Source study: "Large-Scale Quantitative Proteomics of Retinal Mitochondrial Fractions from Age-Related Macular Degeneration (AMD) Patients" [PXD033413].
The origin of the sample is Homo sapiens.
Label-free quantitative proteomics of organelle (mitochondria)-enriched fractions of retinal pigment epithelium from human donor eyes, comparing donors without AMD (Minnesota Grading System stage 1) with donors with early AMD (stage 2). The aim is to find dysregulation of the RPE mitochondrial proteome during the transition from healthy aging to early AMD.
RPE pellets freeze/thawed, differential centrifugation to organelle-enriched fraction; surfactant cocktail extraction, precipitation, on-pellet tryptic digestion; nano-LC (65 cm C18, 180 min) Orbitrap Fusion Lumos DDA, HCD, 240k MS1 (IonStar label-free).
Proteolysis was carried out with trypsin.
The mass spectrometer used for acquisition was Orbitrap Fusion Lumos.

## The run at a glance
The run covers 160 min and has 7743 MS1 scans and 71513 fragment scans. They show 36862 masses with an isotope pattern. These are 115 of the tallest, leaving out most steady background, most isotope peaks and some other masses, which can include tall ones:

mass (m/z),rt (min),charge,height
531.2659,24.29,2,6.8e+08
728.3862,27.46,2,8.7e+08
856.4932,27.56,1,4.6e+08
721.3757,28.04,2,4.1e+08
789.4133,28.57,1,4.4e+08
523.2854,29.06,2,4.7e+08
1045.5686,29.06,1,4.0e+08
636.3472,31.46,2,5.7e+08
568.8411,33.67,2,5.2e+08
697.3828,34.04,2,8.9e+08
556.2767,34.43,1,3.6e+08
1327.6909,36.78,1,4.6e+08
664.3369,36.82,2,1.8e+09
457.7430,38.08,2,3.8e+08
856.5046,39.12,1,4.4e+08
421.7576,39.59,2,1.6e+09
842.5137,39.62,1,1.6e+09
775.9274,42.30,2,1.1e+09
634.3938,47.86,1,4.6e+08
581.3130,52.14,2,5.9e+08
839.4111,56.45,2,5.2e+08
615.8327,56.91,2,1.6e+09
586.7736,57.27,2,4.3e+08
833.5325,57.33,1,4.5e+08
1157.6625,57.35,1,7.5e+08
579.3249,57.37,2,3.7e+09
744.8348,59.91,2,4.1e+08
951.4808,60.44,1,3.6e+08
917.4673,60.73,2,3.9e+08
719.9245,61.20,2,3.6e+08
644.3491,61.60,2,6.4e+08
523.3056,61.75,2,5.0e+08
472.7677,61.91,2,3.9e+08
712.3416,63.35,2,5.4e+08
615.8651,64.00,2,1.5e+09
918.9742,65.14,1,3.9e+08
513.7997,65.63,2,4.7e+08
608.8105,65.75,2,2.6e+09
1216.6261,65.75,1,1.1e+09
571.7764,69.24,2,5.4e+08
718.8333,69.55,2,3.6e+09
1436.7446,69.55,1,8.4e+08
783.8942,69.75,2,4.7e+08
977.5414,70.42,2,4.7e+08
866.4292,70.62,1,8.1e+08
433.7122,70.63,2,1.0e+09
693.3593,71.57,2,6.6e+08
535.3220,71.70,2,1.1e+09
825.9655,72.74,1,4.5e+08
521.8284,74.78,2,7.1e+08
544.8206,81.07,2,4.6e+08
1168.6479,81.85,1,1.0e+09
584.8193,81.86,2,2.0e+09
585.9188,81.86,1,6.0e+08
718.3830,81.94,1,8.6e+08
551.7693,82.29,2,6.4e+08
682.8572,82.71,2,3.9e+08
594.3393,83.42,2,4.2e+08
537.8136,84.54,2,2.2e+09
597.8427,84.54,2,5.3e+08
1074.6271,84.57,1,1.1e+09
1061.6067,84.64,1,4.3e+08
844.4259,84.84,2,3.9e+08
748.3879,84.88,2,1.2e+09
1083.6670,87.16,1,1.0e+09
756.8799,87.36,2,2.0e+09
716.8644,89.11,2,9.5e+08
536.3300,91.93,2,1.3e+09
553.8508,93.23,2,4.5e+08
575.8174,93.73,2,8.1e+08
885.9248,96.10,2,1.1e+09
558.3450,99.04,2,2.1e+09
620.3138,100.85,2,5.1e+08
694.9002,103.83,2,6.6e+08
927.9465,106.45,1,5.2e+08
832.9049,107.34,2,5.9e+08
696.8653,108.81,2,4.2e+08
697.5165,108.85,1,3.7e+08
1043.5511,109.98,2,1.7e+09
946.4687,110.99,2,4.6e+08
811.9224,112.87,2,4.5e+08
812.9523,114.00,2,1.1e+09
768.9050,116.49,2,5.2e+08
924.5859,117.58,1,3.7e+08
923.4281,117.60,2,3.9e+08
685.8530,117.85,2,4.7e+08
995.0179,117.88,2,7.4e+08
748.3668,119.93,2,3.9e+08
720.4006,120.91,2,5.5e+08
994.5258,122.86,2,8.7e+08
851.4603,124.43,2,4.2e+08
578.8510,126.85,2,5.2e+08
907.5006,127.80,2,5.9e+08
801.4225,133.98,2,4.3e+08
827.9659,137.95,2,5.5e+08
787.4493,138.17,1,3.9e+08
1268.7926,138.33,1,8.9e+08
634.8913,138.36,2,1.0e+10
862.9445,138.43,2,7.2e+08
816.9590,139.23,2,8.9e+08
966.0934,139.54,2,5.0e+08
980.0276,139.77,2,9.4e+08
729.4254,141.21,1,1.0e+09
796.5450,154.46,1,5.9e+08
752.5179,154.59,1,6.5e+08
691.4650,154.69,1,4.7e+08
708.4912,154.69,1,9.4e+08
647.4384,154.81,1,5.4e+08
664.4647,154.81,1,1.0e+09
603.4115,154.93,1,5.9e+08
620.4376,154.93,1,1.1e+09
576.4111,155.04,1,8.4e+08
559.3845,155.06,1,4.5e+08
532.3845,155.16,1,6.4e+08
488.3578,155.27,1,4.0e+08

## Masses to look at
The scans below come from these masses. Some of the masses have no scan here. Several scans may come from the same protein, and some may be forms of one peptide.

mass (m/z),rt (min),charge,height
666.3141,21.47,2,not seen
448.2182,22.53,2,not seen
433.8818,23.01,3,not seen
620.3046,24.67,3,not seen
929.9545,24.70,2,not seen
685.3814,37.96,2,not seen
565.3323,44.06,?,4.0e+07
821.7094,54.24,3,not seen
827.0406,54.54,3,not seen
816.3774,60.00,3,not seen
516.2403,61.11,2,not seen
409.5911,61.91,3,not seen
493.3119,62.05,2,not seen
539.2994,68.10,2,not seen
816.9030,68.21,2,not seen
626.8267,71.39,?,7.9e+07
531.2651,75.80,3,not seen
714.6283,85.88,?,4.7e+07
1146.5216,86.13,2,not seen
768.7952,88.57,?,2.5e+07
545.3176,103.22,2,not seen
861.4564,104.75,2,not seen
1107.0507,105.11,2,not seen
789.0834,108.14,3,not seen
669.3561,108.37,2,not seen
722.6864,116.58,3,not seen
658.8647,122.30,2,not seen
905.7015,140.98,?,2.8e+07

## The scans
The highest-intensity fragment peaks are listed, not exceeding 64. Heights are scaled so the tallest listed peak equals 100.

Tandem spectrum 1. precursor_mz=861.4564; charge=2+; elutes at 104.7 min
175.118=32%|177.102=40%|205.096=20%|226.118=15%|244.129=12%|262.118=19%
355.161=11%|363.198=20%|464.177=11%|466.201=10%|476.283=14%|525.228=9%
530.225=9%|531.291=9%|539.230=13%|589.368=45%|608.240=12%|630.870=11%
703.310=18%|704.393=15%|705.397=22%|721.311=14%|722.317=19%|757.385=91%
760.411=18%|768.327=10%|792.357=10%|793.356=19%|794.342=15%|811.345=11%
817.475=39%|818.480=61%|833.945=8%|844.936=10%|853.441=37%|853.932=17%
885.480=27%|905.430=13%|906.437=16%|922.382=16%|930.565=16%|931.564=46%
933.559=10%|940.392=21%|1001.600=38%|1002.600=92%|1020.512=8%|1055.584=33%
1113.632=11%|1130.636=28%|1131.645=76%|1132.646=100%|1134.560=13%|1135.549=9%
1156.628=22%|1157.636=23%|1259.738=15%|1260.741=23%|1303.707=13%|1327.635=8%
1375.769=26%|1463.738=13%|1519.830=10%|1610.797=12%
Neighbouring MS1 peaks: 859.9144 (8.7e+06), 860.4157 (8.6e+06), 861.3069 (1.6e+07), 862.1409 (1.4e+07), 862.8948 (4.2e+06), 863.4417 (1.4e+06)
Identified fragments: y1 175.12, y3 363.20, y4 476.28, y5 589.37, y6 704.39, y7 817.48, y8 930.57, y9 1001.60, y10 1130.64, b2 205.10, b3 262.12, b5 464.18, b7 721.31, b8 792.36, b9 905.43, y10-NH3 1113.63, b7-H2O 703.31, a2 177.10
Leading candidate: GFGSDKEAILDIITSR - confident, 99%
From: Annexin A6 (ANXA6, P08133)
Probable second peptide in the scan: EGSTHNWQHITDQIGMFC[Carbamidomethyl]FTGLKPEQVER/4 at m/z 862.16, with y4 531.29, y6 757.39, y7 885.48, b8 940.39, y9 1055.58, y10 1156.63, y12 1463.74, y13 1610.80

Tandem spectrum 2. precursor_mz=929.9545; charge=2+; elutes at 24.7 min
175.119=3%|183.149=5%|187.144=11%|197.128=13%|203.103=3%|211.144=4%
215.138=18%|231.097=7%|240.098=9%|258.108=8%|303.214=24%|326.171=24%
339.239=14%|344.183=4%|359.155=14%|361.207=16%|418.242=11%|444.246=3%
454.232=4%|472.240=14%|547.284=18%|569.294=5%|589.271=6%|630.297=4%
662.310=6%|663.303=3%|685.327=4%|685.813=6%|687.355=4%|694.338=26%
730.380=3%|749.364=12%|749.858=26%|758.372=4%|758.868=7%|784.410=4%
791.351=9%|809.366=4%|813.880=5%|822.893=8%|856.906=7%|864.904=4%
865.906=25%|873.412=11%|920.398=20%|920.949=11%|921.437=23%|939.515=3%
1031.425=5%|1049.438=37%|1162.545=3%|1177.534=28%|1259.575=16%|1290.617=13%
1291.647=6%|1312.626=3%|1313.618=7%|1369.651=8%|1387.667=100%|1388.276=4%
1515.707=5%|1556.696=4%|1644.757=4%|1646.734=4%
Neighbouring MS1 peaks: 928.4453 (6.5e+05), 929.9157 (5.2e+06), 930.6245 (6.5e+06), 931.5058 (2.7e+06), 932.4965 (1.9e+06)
Identified fragments: y2 303.21, y3 418.24, y4 547.28, y5 662.31, y6 791.35, y7 920.40, y8 1049.44, y9 1177.53, y9^2+ 589.27, y10 1290.62, y11 1387.67, y11^2+ 694.34, y12^2+ 758.37, y13 1644.76, y13^2+ 822.89, y14^2+ 873.41, b2 215.14, b3 344.18, b4 472.24, b5 569.29, b8 939.52, b11 1312.63, b13 1556.70, b14^2+ 856.91, y8-H2O 1031.43, y11-H2O 1369.65, y11-H2O^2+ 685.33, y12-H2O^2+ 749.36, y12-NH3^2+ 749.86, y13-H2O^2+ 813.88, y14-NH3^2+ 864.90, b2-H2O 197.13, b3-H2O 326.17, b4-H2O 454.23, a2 187.14, a4 444.25, precursor-H2O^2+ 920.95, precursor-NH3^2+ 921.44, PL-CO internal 183.15, TE-CO internal 203.10, PL internal 211.14, TE internal 231.10, EQ-H2O internal 240.10, EQ internal 258.11, PLK internal 339.24, TEQ internal 359.16, y12^2+ M+1 758.87
Leading candidate: ITEQPLKEEEDEDRK - confident, 99%
From: Ermin (ERMN, Q8TAM6)

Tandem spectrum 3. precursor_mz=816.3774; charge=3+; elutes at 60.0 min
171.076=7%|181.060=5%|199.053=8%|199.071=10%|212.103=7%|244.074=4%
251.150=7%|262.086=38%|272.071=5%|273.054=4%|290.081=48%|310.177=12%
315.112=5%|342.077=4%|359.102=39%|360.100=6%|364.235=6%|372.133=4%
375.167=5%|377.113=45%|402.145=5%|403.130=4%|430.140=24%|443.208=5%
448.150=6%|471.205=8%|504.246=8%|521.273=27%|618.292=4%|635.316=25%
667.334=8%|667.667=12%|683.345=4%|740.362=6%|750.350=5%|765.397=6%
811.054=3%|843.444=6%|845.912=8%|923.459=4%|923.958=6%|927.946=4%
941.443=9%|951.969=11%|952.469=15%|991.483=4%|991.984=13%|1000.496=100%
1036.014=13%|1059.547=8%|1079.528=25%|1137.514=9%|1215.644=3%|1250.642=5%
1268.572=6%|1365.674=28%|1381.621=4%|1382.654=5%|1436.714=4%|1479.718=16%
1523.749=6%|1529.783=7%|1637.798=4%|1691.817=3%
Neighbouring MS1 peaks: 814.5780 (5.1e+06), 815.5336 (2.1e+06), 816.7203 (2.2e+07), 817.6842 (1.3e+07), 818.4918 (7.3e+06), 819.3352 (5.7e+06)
Identified fragments: y2 310.18, y4 521.27, y5 635.32, y6 750.35, y9 1059.55, y10 1215.64, y12 1529.78, y12^2+ 765.40, y14^2+ 843.44, y15^2+ 923.46, y16^2+ 951.97, y17^2+ 1000.50, y18^2+ 1036.01, y19^2+ 1079.53, b2 290.08, b3 377.11, b4 448.15, y4-NH3 504.25, y5-NH3 618.29, y17-H2O^2+ 991.48, y17-NH3^2+ 991.98, b2-H2O 272.07, b3-H2O 359.10, b4-H2O 430.14, a2 262.09, NP internal 212.10, PGC[Carbamidomethyl] internal 315.11, PGC[Carbamidomethyl]G internal 372.13, PNY internal 375.17, PGC[Carbamidomethyl]GV internal 471.21, y15^2+ M+1 923.96, y16^2+ M+1 952.47
Leading candidate: C[Carbamidomethyl]ESAPGC[Carbamidomethyl]GVWQRPVIDNPNYK - confident, 99%
From: Calnexin (CANX, P27824)

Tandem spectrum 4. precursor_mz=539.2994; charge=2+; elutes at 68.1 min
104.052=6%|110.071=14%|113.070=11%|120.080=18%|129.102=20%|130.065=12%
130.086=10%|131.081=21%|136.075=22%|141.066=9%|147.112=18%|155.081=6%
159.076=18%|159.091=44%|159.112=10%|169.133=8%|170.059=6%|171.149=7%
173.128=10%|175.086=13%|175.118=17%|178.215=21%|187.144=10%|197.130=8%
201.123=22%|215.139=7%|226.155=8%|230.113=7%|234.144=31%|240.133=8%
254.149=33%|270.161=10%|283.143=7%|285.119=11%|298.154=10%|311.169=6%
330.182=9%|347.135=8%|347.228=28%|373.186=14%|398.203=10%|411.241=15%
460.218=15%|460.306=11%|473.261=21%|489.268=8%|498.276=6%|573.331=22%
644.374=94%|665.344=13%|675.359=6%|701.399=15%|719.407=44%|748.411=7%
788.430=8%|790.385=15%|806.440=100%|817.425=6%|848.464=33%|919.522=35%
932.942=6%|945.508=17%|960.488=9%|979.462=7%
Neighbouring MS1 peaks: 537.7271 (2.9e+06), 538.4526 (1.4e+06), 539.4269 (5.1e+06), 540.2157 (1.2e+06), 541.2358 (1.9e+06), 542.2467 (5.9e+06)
Identified fragments: y1 147.11, y2 234.14, y3 347.23, y6 719.41, y7 806.44, y8 919.52, b2 159.08, y1-H2O 129.10, y1-NH3 130.09, y5-H2O 644.37, y6-H2O 701.40, y7-H2O 788.43, b2-H2O 141.07, b3-H2O 254.15, b5-H2O 398.20, a2 131.08, LS-CO internal 173.13, TL-CO internal 187.14, TL-H2O internal 197.13, LS internal 201.12, TL internal 215.14, SGW[Oxidation] internal 347.14, GW[Oxidation]I internal 373.19, LSGW[Oxidation] internal 460.22, Imm-W 159.09
Leading candidate: GTLSGW[Oxidation]ILSK - leaning, 75% / another sequence or form - doubtful, 25%
From: Calnexin (CANX, P27824), if the peptide is right

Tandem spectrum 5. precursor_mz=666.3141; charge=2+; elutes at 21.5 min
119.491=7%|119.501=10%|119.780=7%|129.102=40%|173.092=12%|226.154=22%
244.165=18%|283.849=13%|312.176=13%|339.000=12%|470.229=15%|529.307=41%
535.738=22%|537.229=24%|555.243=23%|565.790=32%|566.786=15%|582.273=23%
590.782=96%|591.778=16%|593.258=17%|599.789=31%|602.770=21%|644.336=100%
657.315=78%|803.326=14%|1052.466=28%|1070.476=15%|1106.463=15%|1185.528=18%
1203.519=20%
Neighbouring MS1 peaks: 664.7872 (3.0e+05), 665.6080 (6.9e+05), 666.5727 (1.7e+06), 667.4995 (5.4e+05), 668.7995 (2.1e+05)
Identified fragments: y2 244.17, y4 529.31, y5 644.34, y8 1106.46, y9 1203.52, b2 226.15, b4 470.23, b6 803.33, b9 1185.53, b9^2+ 593.26, y1-H2O 129.10, b8-H2O^2+ 535.74, precursor-H2O^2+ 657.32
Leading candidate: KPEDW[Dioxidation]DERPK - fairly confident, 90%
From: Calnexin (CANX, P27824)

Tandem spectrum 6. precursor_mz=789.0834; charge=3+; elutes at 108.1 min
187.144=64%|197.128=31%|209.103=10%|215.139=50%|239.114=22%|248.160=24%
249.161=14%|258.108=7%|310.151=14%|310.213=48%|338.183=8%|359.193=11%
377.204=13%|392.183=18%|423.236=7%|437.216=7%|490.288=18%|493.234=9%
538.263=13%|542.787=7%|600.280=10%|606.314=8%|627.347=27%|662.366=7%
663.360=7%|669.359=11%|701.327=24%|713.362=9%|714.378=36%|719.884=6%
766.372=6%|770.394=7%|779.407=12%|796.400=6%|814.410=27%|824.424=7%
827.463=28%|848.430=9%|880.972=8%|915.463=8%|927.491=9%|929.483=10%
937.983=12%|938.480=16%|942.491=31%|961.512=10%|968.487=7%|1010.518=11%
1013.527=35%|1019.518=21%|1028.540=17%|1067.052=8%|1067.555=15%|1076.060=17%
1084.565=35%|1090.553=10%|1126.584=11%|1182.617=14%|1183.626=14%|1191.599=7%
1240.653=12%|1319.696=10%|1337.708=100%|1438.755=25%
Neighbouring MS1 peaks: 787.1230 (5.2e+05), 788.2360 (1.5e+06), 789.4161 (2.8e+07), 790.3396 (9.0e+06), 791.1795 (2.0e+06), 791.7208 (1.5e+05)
Identified fragments: y2 248.16, y3 377.20, y4 490.29, y5 627.35, y6 714.38, y7 827.46, y8 942.49, y9 1013.53, y10 1084.57, y10^2+ 542.79, y11 1183.63, y12 1240.65, y13 1337.71, y13^2+ 669.36, y14 1438.76, y14^2+ 719.88, y18^2+ 937.98, y19^2+ 1019.52, y20^2+ 1076.06, y21^2+ 1126.58, b2 215.14, b5 606.31, b8 927.49, b9 1028.54, b11 1182.62, b18^2+ 938.48, y3-H2O 359.19, y13-H2O 1319.70, y15-H2O^2+ 779.41, y20-H2O^2+ 1067.05, b2-H2O 197.13, b3-H2O 310.21, b18-H2O^2+ 929.48, a2 187.14, AH internal 209.10, HT internal 239.11, AAD internal 258.11, AHT internal 310.15, LSH internal 338.18, LYD internal 392.18, IAHT internal 423.24, DIAH internal 437.22, TLYD internal 493.23, y20-H2O^2+ M+1 1067.56
Leading candidate: LTLYDIAHTPGVAADLSHIETK - confident, 99%
From: Malate dehydrogenase, mitochondrial (MDH2, P40926)

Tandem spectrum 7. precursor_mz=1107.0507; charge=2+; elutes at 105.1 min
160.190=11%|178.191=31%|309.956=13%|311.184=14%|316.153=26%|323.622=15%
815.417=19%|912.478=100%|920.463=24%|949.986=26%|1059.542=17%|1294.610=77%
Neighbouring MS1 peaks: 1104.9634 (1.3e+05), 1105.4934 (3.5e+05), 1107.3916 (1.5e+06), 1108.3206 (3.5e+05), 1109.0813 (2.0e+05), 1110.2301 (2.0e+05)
Identified fragments: y8 815.42, y9 912.48, y10 1059.54, b3 316.15, b9 920.46
Leading candidate: SLDITTSTTAYFPPGATLNN[Deamidated]K - tentative, 50% / SLDITTSTTAYFPPGATLN[Deamidated]NK - doubtful, 30% / another sequence or form - doubtful, 20%
The site of the modification is ambiguous.
From: DnaJ homolog subfamily C member 10 (DNAJC10, Q8IXB1)

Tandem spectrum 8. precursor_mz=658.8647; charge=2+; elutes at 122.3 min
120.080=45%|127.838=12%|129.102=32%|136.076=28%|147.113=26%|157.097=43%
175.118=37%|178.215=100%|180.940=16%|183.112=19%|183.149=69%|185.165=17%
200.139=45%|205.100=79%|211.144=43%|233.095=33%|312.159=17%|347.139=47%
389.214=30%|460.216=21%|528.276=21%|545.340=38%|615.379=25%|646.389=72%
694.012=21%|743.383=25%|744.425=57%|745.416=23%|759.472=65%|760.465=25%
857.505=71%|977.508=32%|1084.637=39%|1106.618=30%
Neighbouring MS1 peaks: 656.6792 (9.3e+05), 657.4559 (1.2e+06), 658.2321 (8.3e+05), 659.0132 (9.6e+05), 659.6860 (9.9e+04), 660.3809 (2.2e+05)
Identified fragments: y1 147.11, y3 389.21, y5 615.38, y6 744.43, y7 857.51, y9 1084.64, b2 233.10, b3 347.14, b4 460.22, y1-H2O 129.10, a2 205.10
Leading candidate: TMNILELINQK - confident, 99%
From: Phospholipid-transporting ATPase IF (ATP11B, Q9Y2G3)

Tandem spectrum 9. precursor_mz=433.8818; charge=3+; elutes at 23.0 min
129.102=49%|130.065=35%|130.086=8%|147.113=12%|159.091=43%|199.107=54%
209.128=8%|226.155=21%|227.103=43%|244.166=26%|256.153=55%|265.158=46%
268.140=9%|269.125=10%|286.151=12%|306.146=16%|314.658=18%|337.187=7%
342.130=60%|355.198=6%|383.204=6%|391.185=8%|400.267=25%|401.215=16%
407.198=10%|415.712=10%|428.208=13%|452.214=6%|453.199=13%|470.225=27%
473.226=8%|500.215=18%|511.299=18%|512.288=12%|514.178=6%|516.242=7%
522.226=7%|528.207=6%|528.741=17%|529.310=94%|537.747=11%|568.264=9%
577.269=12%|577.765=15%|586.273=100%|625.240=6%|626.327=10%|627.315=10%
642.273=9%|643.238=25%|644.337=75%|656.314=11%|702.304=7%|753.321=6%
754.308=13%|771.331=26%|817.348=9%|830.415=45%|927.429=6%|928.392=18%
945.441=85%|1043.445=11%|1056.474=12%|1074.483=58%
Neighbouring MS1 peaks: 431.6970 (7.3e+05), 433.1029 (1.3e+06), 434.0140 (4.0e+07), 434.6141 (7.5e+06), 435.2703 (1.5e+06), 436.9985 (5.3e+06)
Relative to scan 5, this peptide measures about 31.99 Da lighter. Shared peaks include that scan's b2, b4, y2, y4 and y5. Shifted by that mass, divided by the ion's charge: that scan's b6 to 771.33, b9^2+ to 577.27, y8 to 1074.48.
Identified fragments: y1 147.11, y2 244.17, y3 400.27, y4 529.31, y4^2+ 265.16, y5 644.34, y6 830.42, y6^2+ 415.71, y7 945.44, y7^2+ 473.23, y8 1074.48, y8^2+ 537.75, y9^2+ 586.27, y9^3+ 391.19, b2 226.16, b3 355.20, b4 470.23, b6 771.33, b8 1056.47, b8^2+ 528.74, b9^2+ 577.27, y1-H2O 129.10, y1-NH3 130.09, y4-H2O 511.30, y4-NH3 512.29, y4-H2O^2+ 256.15, y5-H2O 626.33, y5-NH3 627.32, y6-NH3^2+ 407.20, y7-H2O 927.43, y9-NH3^2+ 577.77, b2-NH3 209.13, b3-H2O 337.19, b4-H2O 452.21, b4-NH3 453.20, b4-NH3^2+ 227.10, b6-H2O 753.32, b6-NH3 754.31, b9-H2O^2+ 568.26, precursor-NH3^3+ 428.21, ER-H2O internal 268.14, ER internal 286.15, PED internal 342.13, ERP internal 383.20, PEDW internal 528.21, PEDWD internal 643.24, Imm-W 159.09
Leading candidate: KPEDWDERPK - confident, 99%
From: Calnexin (CANX, P27824)

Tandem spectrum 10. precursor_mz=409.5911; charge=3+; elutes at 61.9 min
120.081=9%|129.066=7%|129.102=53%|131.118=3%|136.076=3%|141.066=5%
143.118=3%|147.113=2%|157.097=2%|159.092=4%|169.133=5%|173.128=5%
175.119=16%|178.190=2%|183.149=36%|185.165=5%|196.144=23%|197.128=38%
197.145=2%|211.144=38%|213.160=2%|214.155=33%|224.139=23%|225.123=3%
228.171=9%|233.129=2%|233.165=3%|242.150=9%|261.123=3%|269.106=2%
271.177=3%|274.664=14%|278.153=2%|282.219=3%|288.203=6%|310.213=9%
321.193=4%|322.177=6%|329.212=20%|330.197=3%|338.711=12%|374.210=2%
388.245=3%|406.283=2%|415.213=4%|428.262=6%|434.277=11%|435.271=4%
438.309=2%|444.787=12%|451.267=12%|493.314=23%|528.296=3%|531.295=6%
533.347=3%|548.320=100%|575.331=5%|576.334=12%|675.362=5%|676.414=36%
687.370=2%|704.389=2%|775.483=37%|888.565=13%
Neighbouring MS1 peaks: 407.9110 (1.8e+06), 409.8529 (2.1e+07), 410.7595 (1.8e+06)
Identified fragments: y1 175.12, y2 288.20, y3 451.27, y4 548.32, y4^2+ 274.66, y5 676.41, y5^2+ 338.71, y6 775.48, y6^2+ 388.25, y7 888.57, y7^2+ 444.79, y8^2+ 493.31, y8^3+ 329.21, b2 242.15, y2-NH3 271.18, y4-NH3 531.30, y5-NH3^2+ 330.20, b2-H2O 224.14, b2-NH3 225.12, b3-H2O 321.19, b3-NH3 322.18, b4-H2O 434.28, b5-H2O 533.35, a2 214.16, LP-CO internal 183.15, LV-CO internal 185.17, LP internal 211.14, LV internal 213.16, VK internal 228.17, PY-CO internal 233.13, PY internal 261.12, PLV internal 310.21, PYL internal 374.21, PLVK internal 438.31, Imm-Y 136.08
Leading candidate: QLPLVKPYLR - confident, 99%
From: Clathrin heavy chain 1 (CLTC, Q00610) (or a close relative)

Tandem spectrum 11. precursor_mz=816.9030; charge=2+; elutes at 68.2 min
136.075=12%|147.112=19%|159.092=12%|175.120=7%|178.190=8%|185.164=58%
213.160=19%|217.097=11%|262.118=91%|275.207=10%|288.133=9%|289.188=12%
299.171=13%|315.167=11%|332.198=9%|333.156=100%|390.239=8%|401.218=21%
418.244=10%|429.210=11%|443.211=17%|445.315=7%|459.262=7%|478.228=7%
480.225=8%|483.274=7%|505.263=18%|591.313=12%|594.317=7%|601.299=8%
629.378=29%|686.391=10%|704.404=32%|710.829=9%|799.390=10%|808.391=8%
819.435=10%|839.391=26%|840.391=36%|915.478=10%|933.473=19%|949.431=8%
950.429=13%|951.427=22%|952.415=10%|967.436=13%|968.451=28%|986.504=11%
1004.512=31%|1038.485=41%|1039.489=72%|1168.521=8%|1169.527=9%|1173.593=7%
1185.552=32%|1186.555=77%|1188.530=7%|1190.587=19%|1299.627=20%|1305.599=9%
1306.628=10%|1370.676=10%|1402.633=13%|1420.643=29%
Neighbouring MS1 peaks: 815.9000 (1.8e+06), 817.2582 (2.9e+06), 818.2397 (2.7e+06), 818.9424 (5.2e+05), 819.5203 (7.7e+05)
Identified fragments: y1 147.11, y2 275.21, y4 445.32, y6 704.40, y7 819.44, y8 933.47, y9 1004.51, y10 1190.59, y11 1305.60, y12 1420.64, y12^2+ 710.83, b2 213.16, b4 443.21, y7-H2O^2+ 401.22, y9-H2O 986.50, y12-H2O 1402.63, a2 185.16, precursor-NH3^2+ 808.39, Imm-W 159.09
Leading candidate: IVDDWANDGW[Oxidation]GLKK - leaning, 75% / another sequence or form - doubtful, 25%
From: Calnexin (CANX, P27824), if the peptide is right

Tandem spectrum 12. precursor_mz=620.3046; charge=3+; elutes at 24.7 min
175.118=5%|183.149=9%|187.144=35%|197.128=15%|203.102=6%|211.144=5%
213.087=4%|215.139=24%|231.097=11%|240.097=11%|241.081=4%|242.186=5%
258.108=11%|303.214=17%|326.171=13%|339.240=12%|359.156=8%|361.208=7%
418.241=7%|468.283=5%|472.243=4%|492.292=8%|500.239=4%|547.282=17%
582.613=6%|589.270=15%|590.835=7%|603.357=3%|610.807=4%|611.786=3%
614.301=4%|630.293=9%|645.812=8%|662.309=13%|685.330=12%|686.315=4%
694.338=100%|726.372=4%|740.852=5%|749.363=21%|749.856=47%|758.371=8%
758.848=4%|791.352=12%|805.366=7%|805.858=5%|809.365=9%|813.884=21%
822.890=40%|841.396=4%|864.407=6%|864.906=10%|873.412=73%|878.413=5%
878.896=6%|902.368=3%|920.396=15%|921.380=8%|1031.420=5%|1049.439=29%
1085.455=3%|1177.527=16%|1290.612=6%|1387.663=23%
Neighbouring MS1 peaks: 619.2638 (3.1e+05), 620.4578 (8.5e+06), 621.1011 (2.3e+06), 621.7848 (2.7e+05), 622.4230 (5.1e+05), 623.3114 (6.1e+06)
Same neutral mass as scan 2, in a different charge state and at about the same time. Recurring here: scan 2's y9, y9^2+, y10, y11, y11^2+, y12^2+, y13^2+ and y14^2+.
Identified fragments: y2 303.21, y3 418.24, y4 547.28, y5 662.31, y6 791.35, y7 920.40, y8 1049.44, y9 1177.53, y9^2+ 589.27, y10 1290.61, y10^2+ 645.81, y11 1387.66, y11^2+ 694.34, y12^2+ 758.37, y13^2+ 822.89, y14^2+ 873.41, y14^3+ 582.61, b2 215.14, b4 472.24, y8-H2O 1031.42, y11-H2O^2+ 685.33, y12-H2O^2+ 749.36, y12-NH3^2+ 749.86, y13-H2O^2+ 813.88, y14-H2O^2+ 864.41, y14-NH3^2+ 864.91, b2-H2O 197.13, b3-H2O 326.17, a2 187.14, precursor-H2O^3+ 614.30, PL-CO internal 183.15, TE-CO internal 203.10, PL internal 211.14, TE-H2O internal 213.09, TE internal 231.10, EQ-H2O internal 240.10, LK internal 242.19, EQ internal 258.11, PLK internal 339.24, TEQ internal 359.16, PLKE internal 468.28
Leading candidate: ITEQPLKEEEDEDRK - confident, 99%
From: Ermin (ERMN, Q8TAM6)

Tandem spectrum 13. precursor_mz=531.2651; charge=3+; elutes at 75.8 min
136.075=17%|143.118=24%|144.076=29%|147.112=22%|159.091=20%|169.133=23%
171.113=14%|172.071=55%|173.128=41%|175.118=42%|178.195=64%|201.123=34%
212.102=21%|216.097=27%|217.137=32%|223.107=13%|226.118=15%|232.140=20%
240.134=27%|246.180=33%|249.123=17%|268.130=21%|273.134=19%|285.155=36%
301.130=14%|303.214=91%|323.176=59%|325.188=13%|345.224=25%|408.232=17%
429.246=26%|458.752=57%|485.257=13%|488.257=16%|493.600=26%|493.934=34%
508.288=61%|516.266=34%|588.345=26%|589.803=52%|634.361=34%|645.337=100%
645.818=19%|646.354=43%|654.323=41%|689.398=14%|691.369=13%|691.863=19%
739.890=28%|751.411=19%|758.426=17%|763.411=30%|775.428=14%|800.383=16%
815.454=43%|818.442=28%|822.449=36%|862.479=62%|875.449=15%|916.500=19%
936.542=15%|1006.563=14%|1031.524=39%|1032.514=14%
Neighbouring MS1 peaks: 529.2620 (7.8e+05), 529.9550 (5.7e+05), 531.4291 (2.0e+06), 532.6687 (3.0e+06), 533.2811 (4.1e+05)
Identified fragments: y1 175.12, y2 232.14, y3 345.22, y4 508.29, y5^2+ 323.18, y6 758.43, y7 815.45, y7^2+ 408.23, y8 916.50, y8^2+ 458.75, y9 1031.52, y9^2+ 516.27, y10^2+ 589.80, y11^2+ 654.32, b2 172.07, b3 285.16, b3-NH3 268.13, a2 144.08, GL-CO internal 143.12, GL internal 171.11, HY-CO internal 273.13, HY internal 301.13, Imm-Y 136.08
Leading candidate: NGLEFDTGIHYIGR - confident, 99%
From: All-trans-retinol 13,14-reductase (RETSAT, Q6NUM9)

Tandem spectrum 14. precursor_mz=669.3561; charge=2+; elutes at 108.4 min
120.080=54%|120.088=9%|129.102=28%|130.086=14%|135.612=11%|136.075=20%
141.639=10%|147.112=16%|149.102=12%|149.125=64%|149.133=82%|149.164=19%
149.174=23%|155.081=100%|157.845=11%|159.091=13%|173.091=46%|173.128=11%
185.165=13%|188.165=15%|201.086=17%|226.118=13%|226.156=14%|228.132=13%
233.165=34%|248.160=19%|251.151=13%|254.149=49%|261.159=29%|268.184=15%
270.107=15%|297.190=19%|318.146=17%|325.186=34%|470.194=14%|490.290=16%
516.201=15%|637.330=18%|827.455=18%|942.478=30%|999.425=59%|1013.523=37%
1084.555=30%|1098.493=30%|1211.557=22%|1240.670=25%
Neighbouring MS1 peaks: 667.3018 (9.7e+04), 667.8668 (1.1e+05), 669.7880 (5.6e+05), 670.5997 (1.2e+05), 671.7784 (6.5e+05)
Relative to scan 6, this peptide measures about 1027.53 Da lighter. Recurring here: that scan's y2, y4, y7, y8, y9 and y10. Shifted by that mass: scan 6's b11 to 155.08 (b2 here).
Identified fragments: y1 147.11, y2 248.16, y4 490.29, y7 827.46, y8 942.48, y9 1013.52, y10 1084.56, b2 155.08, b3 254.15, b4 325.19, y1-H2O 129.10, y1-NH3 130.09, a3 226.16, a4 297.19, GVA internal 228.13
Leading candidate: PGVAADLSHIETK - confident, 99%
From: Malate dehydrogenase, mitochondrial (MDH2, P40926)

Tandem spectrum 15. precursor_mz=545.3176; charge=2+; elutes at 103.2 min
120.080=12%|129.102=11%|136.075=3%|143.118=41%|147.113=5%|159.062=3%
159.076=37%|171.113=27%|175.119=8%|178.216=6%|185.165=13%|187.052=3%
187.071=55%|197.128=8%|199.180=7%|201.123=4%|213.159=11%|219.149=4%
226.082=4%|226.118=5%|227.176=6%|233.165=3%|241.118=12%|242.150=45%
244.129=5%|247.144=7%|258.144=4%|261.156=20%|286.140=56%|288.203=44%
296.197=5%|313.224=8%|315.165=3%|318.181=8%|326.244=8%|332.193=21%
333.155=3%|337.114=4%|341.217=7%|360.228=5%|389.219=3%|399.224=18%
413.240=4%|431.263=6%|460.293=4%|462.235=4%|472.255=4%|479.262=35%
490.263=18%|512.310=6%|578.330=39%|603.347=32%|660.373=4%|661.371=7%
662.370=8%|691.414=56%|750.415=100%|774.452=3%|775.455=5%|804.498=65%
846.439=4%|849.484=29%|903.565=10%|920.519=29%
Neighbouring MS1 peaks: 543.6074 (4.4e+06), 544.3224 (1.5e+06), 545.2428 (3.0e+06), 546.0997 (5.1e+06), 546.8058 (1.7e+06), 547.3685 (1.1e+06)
Identified fragments: y1 147.11, y2 261.16, y3 332.19, y4 479.26, y5 578.33, y6 691.41, y7 804.50, y8 903.57, b2 187.07, b3 286.14, b4 399.22, b5 512.31, y1-H2O 129.10, y2-NH3 244.13, y3-NH3 315.17, y4-NH3 462.24, a2 159.08, a3 258.14, VL-CO internal 185.17, LL-CO internal 199.18, VL internal 213.16, VF-CO internal 219.15, LL internal 227.18, VF internal 247.14, VFA internal 318.18, VLL internal 326.24, FAN internal 333.16, LVF internal 360.23, LVFA internal 431.26, Imm-F 120.08
Leading candidate: DAVLLVFANK - confident, 99%
From: ADP-ribosylation factor 1 (ARF1, P84077) (or a close relative)
Probable second peptide in the scan: GLAVFISDIR/2 at m/z 545.82, with b2 171.11, y1 175.12, b3 242.15, y2 288.20, b4 341.22, y4 490.26, y5 603.35, y6 750.42, y7 849.48, y8 920.52

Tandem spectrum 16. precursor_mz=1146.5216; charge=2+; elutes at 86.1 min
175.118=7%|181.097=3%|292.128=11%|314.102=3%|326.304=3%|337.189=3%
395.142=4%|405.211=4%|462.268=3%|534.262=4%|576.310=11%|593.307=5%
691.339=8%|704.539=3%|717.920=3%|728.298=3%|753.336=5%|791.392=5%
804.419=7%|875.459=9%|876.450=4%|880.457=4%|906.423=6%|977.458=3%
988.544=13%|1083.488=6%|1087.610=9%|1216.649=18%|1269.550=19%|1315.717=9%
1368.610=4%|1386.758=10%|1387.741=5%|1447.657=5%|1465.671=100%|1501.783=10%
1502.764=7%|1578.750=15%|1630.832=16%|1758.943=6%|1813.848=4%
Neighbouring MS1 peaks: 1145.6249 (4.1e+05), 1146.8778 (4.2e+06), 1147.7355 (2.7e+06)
Identified fragments: y1 175.12, y5 593.31, y6 753.34, y9 1083.49, y11 1269.55, y12 1368.61, y13 1465.67, y14 1578.75, y13-H2O 1447.66, b8-H2O 906.42
Leading candidate: VYGC[Carbamidomethyl]SFLPVGETTQC[Carbamidomethyl]PSYAR - fairly confident, 90%
From: WD repeat-containing protein 81 (WDR81, Q562E7)
Probable second peptide in the scan: YQLEKEDAVEVLAIDNTSVR/2 at m/z 1146.59, with b2 292.13, b3 405.21, y4 462.27, y5 576.31, y6 691.34, b6 791.39, y7 804.42, y8 875.46, b8 977.46, y9 988.54, y10 1087.61, y11 1216.65, y12 1315.72, y13 1386.76, y14 1501.78, y15 1630.83

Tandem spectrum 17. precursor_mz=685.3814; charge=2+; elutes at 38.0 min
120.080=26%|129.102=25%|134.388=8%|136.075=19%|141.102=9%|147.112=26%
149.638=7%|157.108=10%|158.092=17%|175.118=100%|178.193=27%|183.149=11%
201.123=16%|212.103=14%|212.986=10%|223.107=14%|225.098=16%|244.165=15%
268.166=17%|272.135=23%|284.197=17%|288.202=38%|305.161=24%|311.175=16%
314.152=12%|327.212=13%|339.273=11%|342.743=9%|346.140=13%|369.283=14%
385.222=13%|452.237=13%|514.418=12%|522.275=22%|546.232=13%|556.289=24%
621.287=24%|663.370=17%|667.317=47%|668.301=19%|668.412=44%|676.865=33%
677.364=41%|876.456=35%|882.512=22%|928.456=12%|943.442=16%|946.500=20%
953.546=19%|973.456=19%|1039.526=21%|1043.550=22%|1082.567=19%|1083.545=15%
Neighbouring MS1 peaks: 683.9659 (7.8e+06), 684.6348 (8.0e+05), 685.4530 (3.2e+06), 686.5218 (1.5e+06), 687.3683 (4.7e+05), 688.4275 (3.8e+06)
Identified fragments: y1 175.12, y2 288.20, y8 946.50, y9 1043.55, y9^2+ 522.28, b3 327.21, b10 1082.57, y1-H2O 157.11, y1-NH3 158.09, precursor-NH3^2+ 676.87, AVP internal 268.17, Imm-Y 136.08, precursor-NH3^2+ M+1 677.36
Leading candidate: RAVPPTPAYELR - fairly confident, 90%
From: Malonyl-CoA decarboxylase, mitochondrial (MLYCD, O95822)

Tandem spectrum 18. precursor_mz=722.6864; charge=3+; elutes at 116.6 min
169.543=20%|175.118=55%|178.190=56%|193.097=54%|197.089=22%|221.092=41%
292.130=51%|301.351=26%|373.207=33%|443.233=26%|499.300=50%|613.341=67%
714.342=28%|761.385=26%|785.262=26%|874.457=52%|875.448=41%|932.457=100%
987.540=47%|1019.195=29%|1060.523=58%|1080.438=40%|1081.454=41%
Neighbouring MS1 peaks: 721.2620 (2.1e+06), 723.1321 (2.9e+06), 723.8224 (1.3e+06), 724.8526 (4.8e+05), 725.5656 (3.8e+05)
Identified fragments: y1 175.12, y6 761.39, y7 874.46, y8 987.54, b10 1080.44
Leading candidate: DHVEVC[Carbamidomethyl]PDAGVIIEELSQR - fairly confident, 90%
From: Protein arginine methyltransferase NDUFAF7, mitochondrial (NDUFAF7, Q7L592)
Probable second peptide in the scan: GYAVNVFDIQQGFDNPQVR/3 at m/z 723.02, with b2 221.09, b3 292.13, y4 499.30, y5 613.34, y8 932.46

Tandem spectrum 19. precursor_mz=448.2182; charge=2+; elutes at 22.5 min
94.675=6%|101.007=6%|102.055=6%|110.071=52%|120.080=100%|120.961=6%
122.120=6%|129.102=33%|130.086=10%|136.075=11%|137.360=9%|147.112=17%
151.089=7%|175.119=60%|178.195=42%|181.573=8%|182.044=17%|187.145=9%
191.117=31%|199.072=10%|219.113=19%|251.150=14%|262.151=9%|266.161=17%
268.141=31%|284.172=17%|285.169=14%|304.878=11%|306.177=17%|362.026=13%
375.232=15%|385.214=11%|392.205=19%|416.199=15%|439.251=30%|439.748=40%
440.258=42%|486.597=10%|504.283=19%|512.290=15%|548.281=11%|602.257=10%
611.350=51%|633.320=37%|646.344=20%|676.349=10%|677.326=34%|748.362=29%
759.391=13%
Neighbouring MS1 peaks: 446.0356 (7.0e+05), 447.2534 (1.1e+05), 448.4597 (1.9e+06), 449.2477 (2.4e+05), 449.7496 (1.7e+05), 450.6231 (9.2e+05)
Identified fragments: y1 147.11, y2 284.17, y3 385.21, y4 548.28, y5 677.33, y6 748.36, b2 219.11, y1-H2O 129.10, y1-NH3 130.09, y2-H2O 266.16, a2 191.12, Imm-E 102.06, Imm-H 110.07, Imm-F 120.08, Imm-Y 136.08
Leading candidate: FAEYTHK - confident, 99%
From: Maspardin (SPG21, Q9NZD8)

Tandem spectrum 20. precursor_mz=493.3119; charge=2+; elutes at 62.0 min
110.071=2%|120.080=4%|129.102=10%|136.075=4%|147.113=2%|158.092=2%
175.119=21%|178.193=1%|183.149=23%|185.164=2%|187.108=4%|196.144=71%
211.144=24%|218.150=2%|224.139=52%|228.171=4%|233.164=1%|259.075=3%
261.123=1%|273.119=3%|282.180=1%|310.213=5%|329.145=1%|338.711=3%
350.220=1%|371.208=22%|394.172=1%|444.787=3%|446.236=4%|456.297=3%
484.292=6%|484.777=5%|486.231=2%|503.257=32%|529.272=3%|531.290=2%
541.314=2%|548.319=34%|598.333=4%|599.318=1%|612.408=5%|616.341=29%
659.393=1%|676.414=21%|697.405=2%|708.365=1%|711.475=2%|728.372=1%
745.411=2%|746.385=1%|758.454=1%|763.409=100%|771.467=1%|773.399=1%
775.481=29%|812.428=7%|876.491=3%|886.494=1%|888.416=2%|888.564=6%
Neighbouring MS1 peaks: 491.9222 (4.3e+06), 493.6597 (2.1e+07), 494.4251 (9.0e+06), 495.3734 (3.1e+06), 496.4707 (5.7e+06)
Compared with scan 10, the neutral mass is about 241.14 Da lighter. The peaks in common include scan 10's y1, y4, y5, y5^2+, y6, y7 and y7^2+.
Identified fragments: y1 175.12, y4 548.32, y5 676.41, y5^2+ 338.71, y6 775.48, y7 888.56, y7^2+ 444.79, b2 211.14, b3 310.21, y1-NH3 158.09, y4-NH3 531.29, y5-NH3 659.39, y6-NH3 758.45, a2 183.15, Imm-Y 136.08
Leading candidate: PLVKPYLR - confident, 99%
From: Clathrin heavy chain 1 (CLTC, Q00610) (or a close relative)

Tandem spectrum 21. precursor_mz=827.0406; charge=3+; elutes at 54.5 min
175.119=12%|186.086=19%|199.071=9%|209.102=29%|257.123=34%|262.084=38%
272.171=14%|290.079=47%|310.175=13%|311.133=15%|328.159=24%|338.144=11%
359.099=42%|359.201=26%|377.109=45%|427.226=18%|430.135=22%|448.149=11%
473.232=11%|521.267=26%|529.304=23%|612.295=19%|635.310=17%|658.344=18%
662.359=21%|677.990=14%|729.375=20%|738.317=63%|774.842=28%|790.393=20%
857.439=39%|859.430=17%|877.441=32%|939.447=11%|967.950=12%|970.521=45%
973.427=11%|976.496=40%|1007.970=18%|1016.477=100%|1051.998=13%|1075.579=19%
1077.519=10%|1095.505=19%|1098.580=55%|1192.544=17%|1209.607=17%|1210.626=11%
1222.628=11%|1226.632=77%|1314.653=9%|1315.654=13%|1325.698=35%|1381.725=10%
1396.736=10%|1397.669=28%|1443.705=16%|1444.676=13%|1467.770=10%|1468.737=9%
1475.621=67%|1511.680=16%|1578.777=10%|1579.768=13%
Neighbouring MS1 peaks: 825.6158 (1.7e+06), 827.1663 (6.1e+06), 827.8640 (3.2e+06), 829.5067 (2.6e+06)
Identified fragments: y2 310.18, y4 521.27, y5 635.31, y14^2+ 859.43, y15^2+ 939.45, y16^2+ 967.95, y17^2+ 1016.48, y18^2+ 1052.00, y19^2+ 1095.51, b2 290.08, b3 377.11, b4 448.15, y8-NH3^2+ 473.23, y11-H2O 1325.70, y17-NH3^2+ 1007.97, b3-H2O 359.10, b4-H2O 430.14, a2 262.08
Leading candidate: C[Carbamidomethyl]ESAPGC[Carbamidomethyl]GVW[Dioxidation]QRPVIDNPNYK - doubtful, 35% / another sequence or form - leaning, 65%
From: Calnexin (CANX, P27824), if the peptide is right

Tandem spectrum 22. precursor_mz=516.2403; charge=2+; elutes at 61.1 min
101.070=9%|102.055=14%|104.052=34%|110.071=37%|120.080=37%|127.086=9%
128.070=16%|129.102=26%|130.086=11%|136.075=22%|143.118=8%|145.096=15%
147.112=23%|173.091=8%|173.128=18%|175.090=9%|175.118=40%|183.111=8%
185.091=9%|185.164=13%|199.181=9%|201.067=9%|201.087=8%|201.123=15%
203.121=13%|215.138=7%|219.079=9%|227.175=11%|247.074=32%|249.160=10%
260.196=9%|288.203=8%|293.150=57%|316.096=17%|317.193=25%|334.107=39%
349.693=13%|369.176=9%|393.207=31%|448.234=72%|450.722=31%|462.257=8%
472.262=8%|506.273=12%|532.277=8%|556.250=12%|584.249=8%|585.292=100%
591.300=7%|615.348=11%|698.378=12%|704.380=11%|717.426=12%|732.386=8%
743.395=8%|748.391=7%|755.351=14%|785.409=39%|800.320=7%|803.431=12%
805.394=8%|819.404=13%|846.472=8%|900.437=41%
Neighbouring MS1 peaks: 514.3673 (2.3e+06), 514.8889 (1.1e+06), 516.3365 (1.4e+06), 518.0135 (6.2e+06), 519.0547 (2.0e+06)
Identified fragments: y1 175.12, y3 317.19, y4 448.23, y5 585.29, y5^2+ 293.15, y6 698.38, y6^2+ 349.69, y7 785.41, y7^2+ 393.21, y8 900.44, y8^2+ 450.72, b2 247.07, b3 334.11, b5 584.25, b3-H2O 316.10, a2 219.08, SL-CO internal 173.13, SL-H2O internal 183.11, SL internal 201.12, Imm-M 104.05, Imm-H 110.07
Leading candidate: MDSLHMAAR - confident, 99%
From: Mitofusin-2 (MFN2, O95140)

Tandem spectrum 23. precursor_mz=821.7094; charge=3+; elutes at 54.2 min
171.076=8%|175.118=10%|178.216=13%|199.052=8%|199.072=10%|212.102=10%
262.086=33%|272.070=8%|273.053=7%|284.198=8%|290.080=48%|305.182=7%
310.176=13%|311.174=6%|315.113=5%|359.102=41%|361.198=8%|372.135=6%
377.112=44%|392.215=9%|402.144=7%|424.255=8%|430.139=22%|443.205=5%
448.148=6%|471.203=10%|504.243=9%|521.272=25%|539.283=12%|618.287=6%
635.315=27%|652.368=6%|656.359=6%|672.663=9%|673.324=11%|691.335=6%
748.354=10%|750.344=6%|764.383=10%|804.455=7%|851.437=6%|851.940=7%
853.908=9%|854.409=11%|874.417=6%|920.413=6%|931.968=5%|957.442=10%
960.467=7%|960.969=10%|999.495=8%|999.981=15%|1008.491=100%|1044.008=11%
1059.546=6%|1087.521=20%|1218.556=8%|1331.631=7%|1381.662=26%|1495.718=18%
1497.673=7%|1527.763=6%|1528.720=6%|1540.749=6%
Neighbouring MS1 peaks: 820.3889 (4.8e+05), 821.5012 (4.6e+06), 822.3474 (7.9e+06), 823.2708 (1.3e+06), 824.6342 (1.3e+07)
Identified fragments: y2 310.18, y4 521.27, y5 635.32, y6 750.34, y9 1059.55, y14^2+ 851.44, y17^2+ 1008.49, y18^2+ 1044.01, y19^2+ 1087.52, b2 290.08, b3 377.11, b4 448.15, y4-NH3 504.24, y5-NH3 618.29, y12-H2O 1527.76, y12-H2O^2+ 764.38, y17-H2O^2+ 999.50, y17-NH3^2+ 999.98, b2-H2O 272.07, b3-H2O 359.10, b4-H2O 430.14, a2 262.09, NP internal 212.10, PGC[Carbamidomethyl] internal 315.11, PGC[Carbamidomethyl]G internal 372.14, PGC[Carbamidomethyl]GV internal 471.20, PVIDN internal 539.28, y14^2+ M+1 851.94
Leading candidate: C[Carbamidomethyl]ESAPGC[Carbamidomethyl]GVW[Oxidation]QRPVIDNPNYK - doubtful, 30% / C[Carbamidomethyl]ESAP[Oxidation]GC[Carbamidomethyl]GVWQRPVIDNPNYK - doubtful, 5% / another sequence or form - leaning, 65%
The site of the modification is ambiguous.
From: Calnexin (CANX, P27824), if the peptide is right

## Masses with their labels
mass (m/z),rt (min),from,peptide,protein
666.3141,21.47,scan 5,KPEDW[Dioxidation]DERPK,CANX
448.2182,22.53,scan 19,FAEYTHK,SPG21
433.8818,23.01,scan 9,KPEDWDERPK,CANX
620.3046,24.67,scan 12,ITEQPLKEEEDEDRK,ERMN
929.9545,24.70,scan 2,ITEQPLKEEEDEDRK,ERMN
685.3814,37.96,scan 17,RAVPPTPAYELR,MLYCD
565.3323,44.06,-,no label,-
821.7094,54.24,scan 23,C[Carbamidomethyl]ESAPGC[Carbamidomethyl]GVW[Oxidation]QRPVIDNPNYK (only a guess),"CANX, if the peptide is right"
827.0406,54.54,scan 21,C[Carbamidomethyl]ESAPGC[Carbamidomethyl]GVW[Dioxidation]QRPVIDNPNYK (only a guess),"CANX, if the peptide is right"
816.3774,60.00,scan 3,C[Carbamidomethyl]ESAPGC[Carbamidomethyl]GVWQRPVIDNPNYK,CANX
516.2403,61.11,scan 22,MDSLHMAAR,MFN2
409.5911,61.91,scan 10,QLPLVKPYLR,CLTC (or a close relative)
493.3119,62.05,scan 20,PLVKPYLR,CLTC (or a close relative)
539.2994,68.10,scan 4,GTLSGW[Oxidation]ILSK (uncertain),"CANX, if the peptide is right"
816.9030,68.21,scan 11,IVDDWANDGW[Oxidation]GLKK (uncertain),"CANX, if the peptide is right"
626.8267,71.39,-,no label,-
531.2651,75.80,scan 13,NGLEFDTGIHYIGR,RETSAT
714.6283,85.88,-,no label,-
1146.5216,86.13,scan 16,VYGC[Carbamidomethyl]SFLPVGETTQC[Carbamidomethyl]PSYAR,WDR81
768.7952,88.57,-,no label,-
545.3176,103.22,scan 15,DAVLLVFANK,ARF1 (or a close relative)
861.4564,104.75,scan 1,GFGSDKEAILDIITSR,ANXA6
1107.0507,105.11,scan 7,SLDITTSTTAYFPPGATLNN[Deamidated]K (site uncertain),DNAJC10
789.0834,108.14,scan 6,LTLYDIAHTPGVAADLSHIETK,MDH2
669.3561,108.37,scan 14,PGVAADLSHIETK,MDH2
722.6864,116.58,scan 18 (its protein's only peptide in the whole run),DHVEVC[Carbamidomethyl]PDAGVIIEELSQR,NDUFAF7 (rests on one peptide)
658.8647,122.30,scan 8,TMNILELINQK,ATP11B
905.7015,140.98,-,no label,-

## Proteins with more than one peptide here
- Scans 3, 5 and 9: 2 peptides of Calnexin (CANX, P27824). These scans cover residues 283-292 and 360-380 of its 592 residues. Scans 4, 11, 21 and 23 may belong here too.
- Scans 6 and 14: 2 peptides of Malate dehydrogenase, mitochondrial (MDH2, P40926). These scans cover residues 53-74 of its 338 residues.
- Scans 10 and 20: 2 peptides of Clathrin heavy chain 1 (CLTC, Q00610). These scans cover residues 1444-1453 of its 1675 residues. Each could also come from a close relative.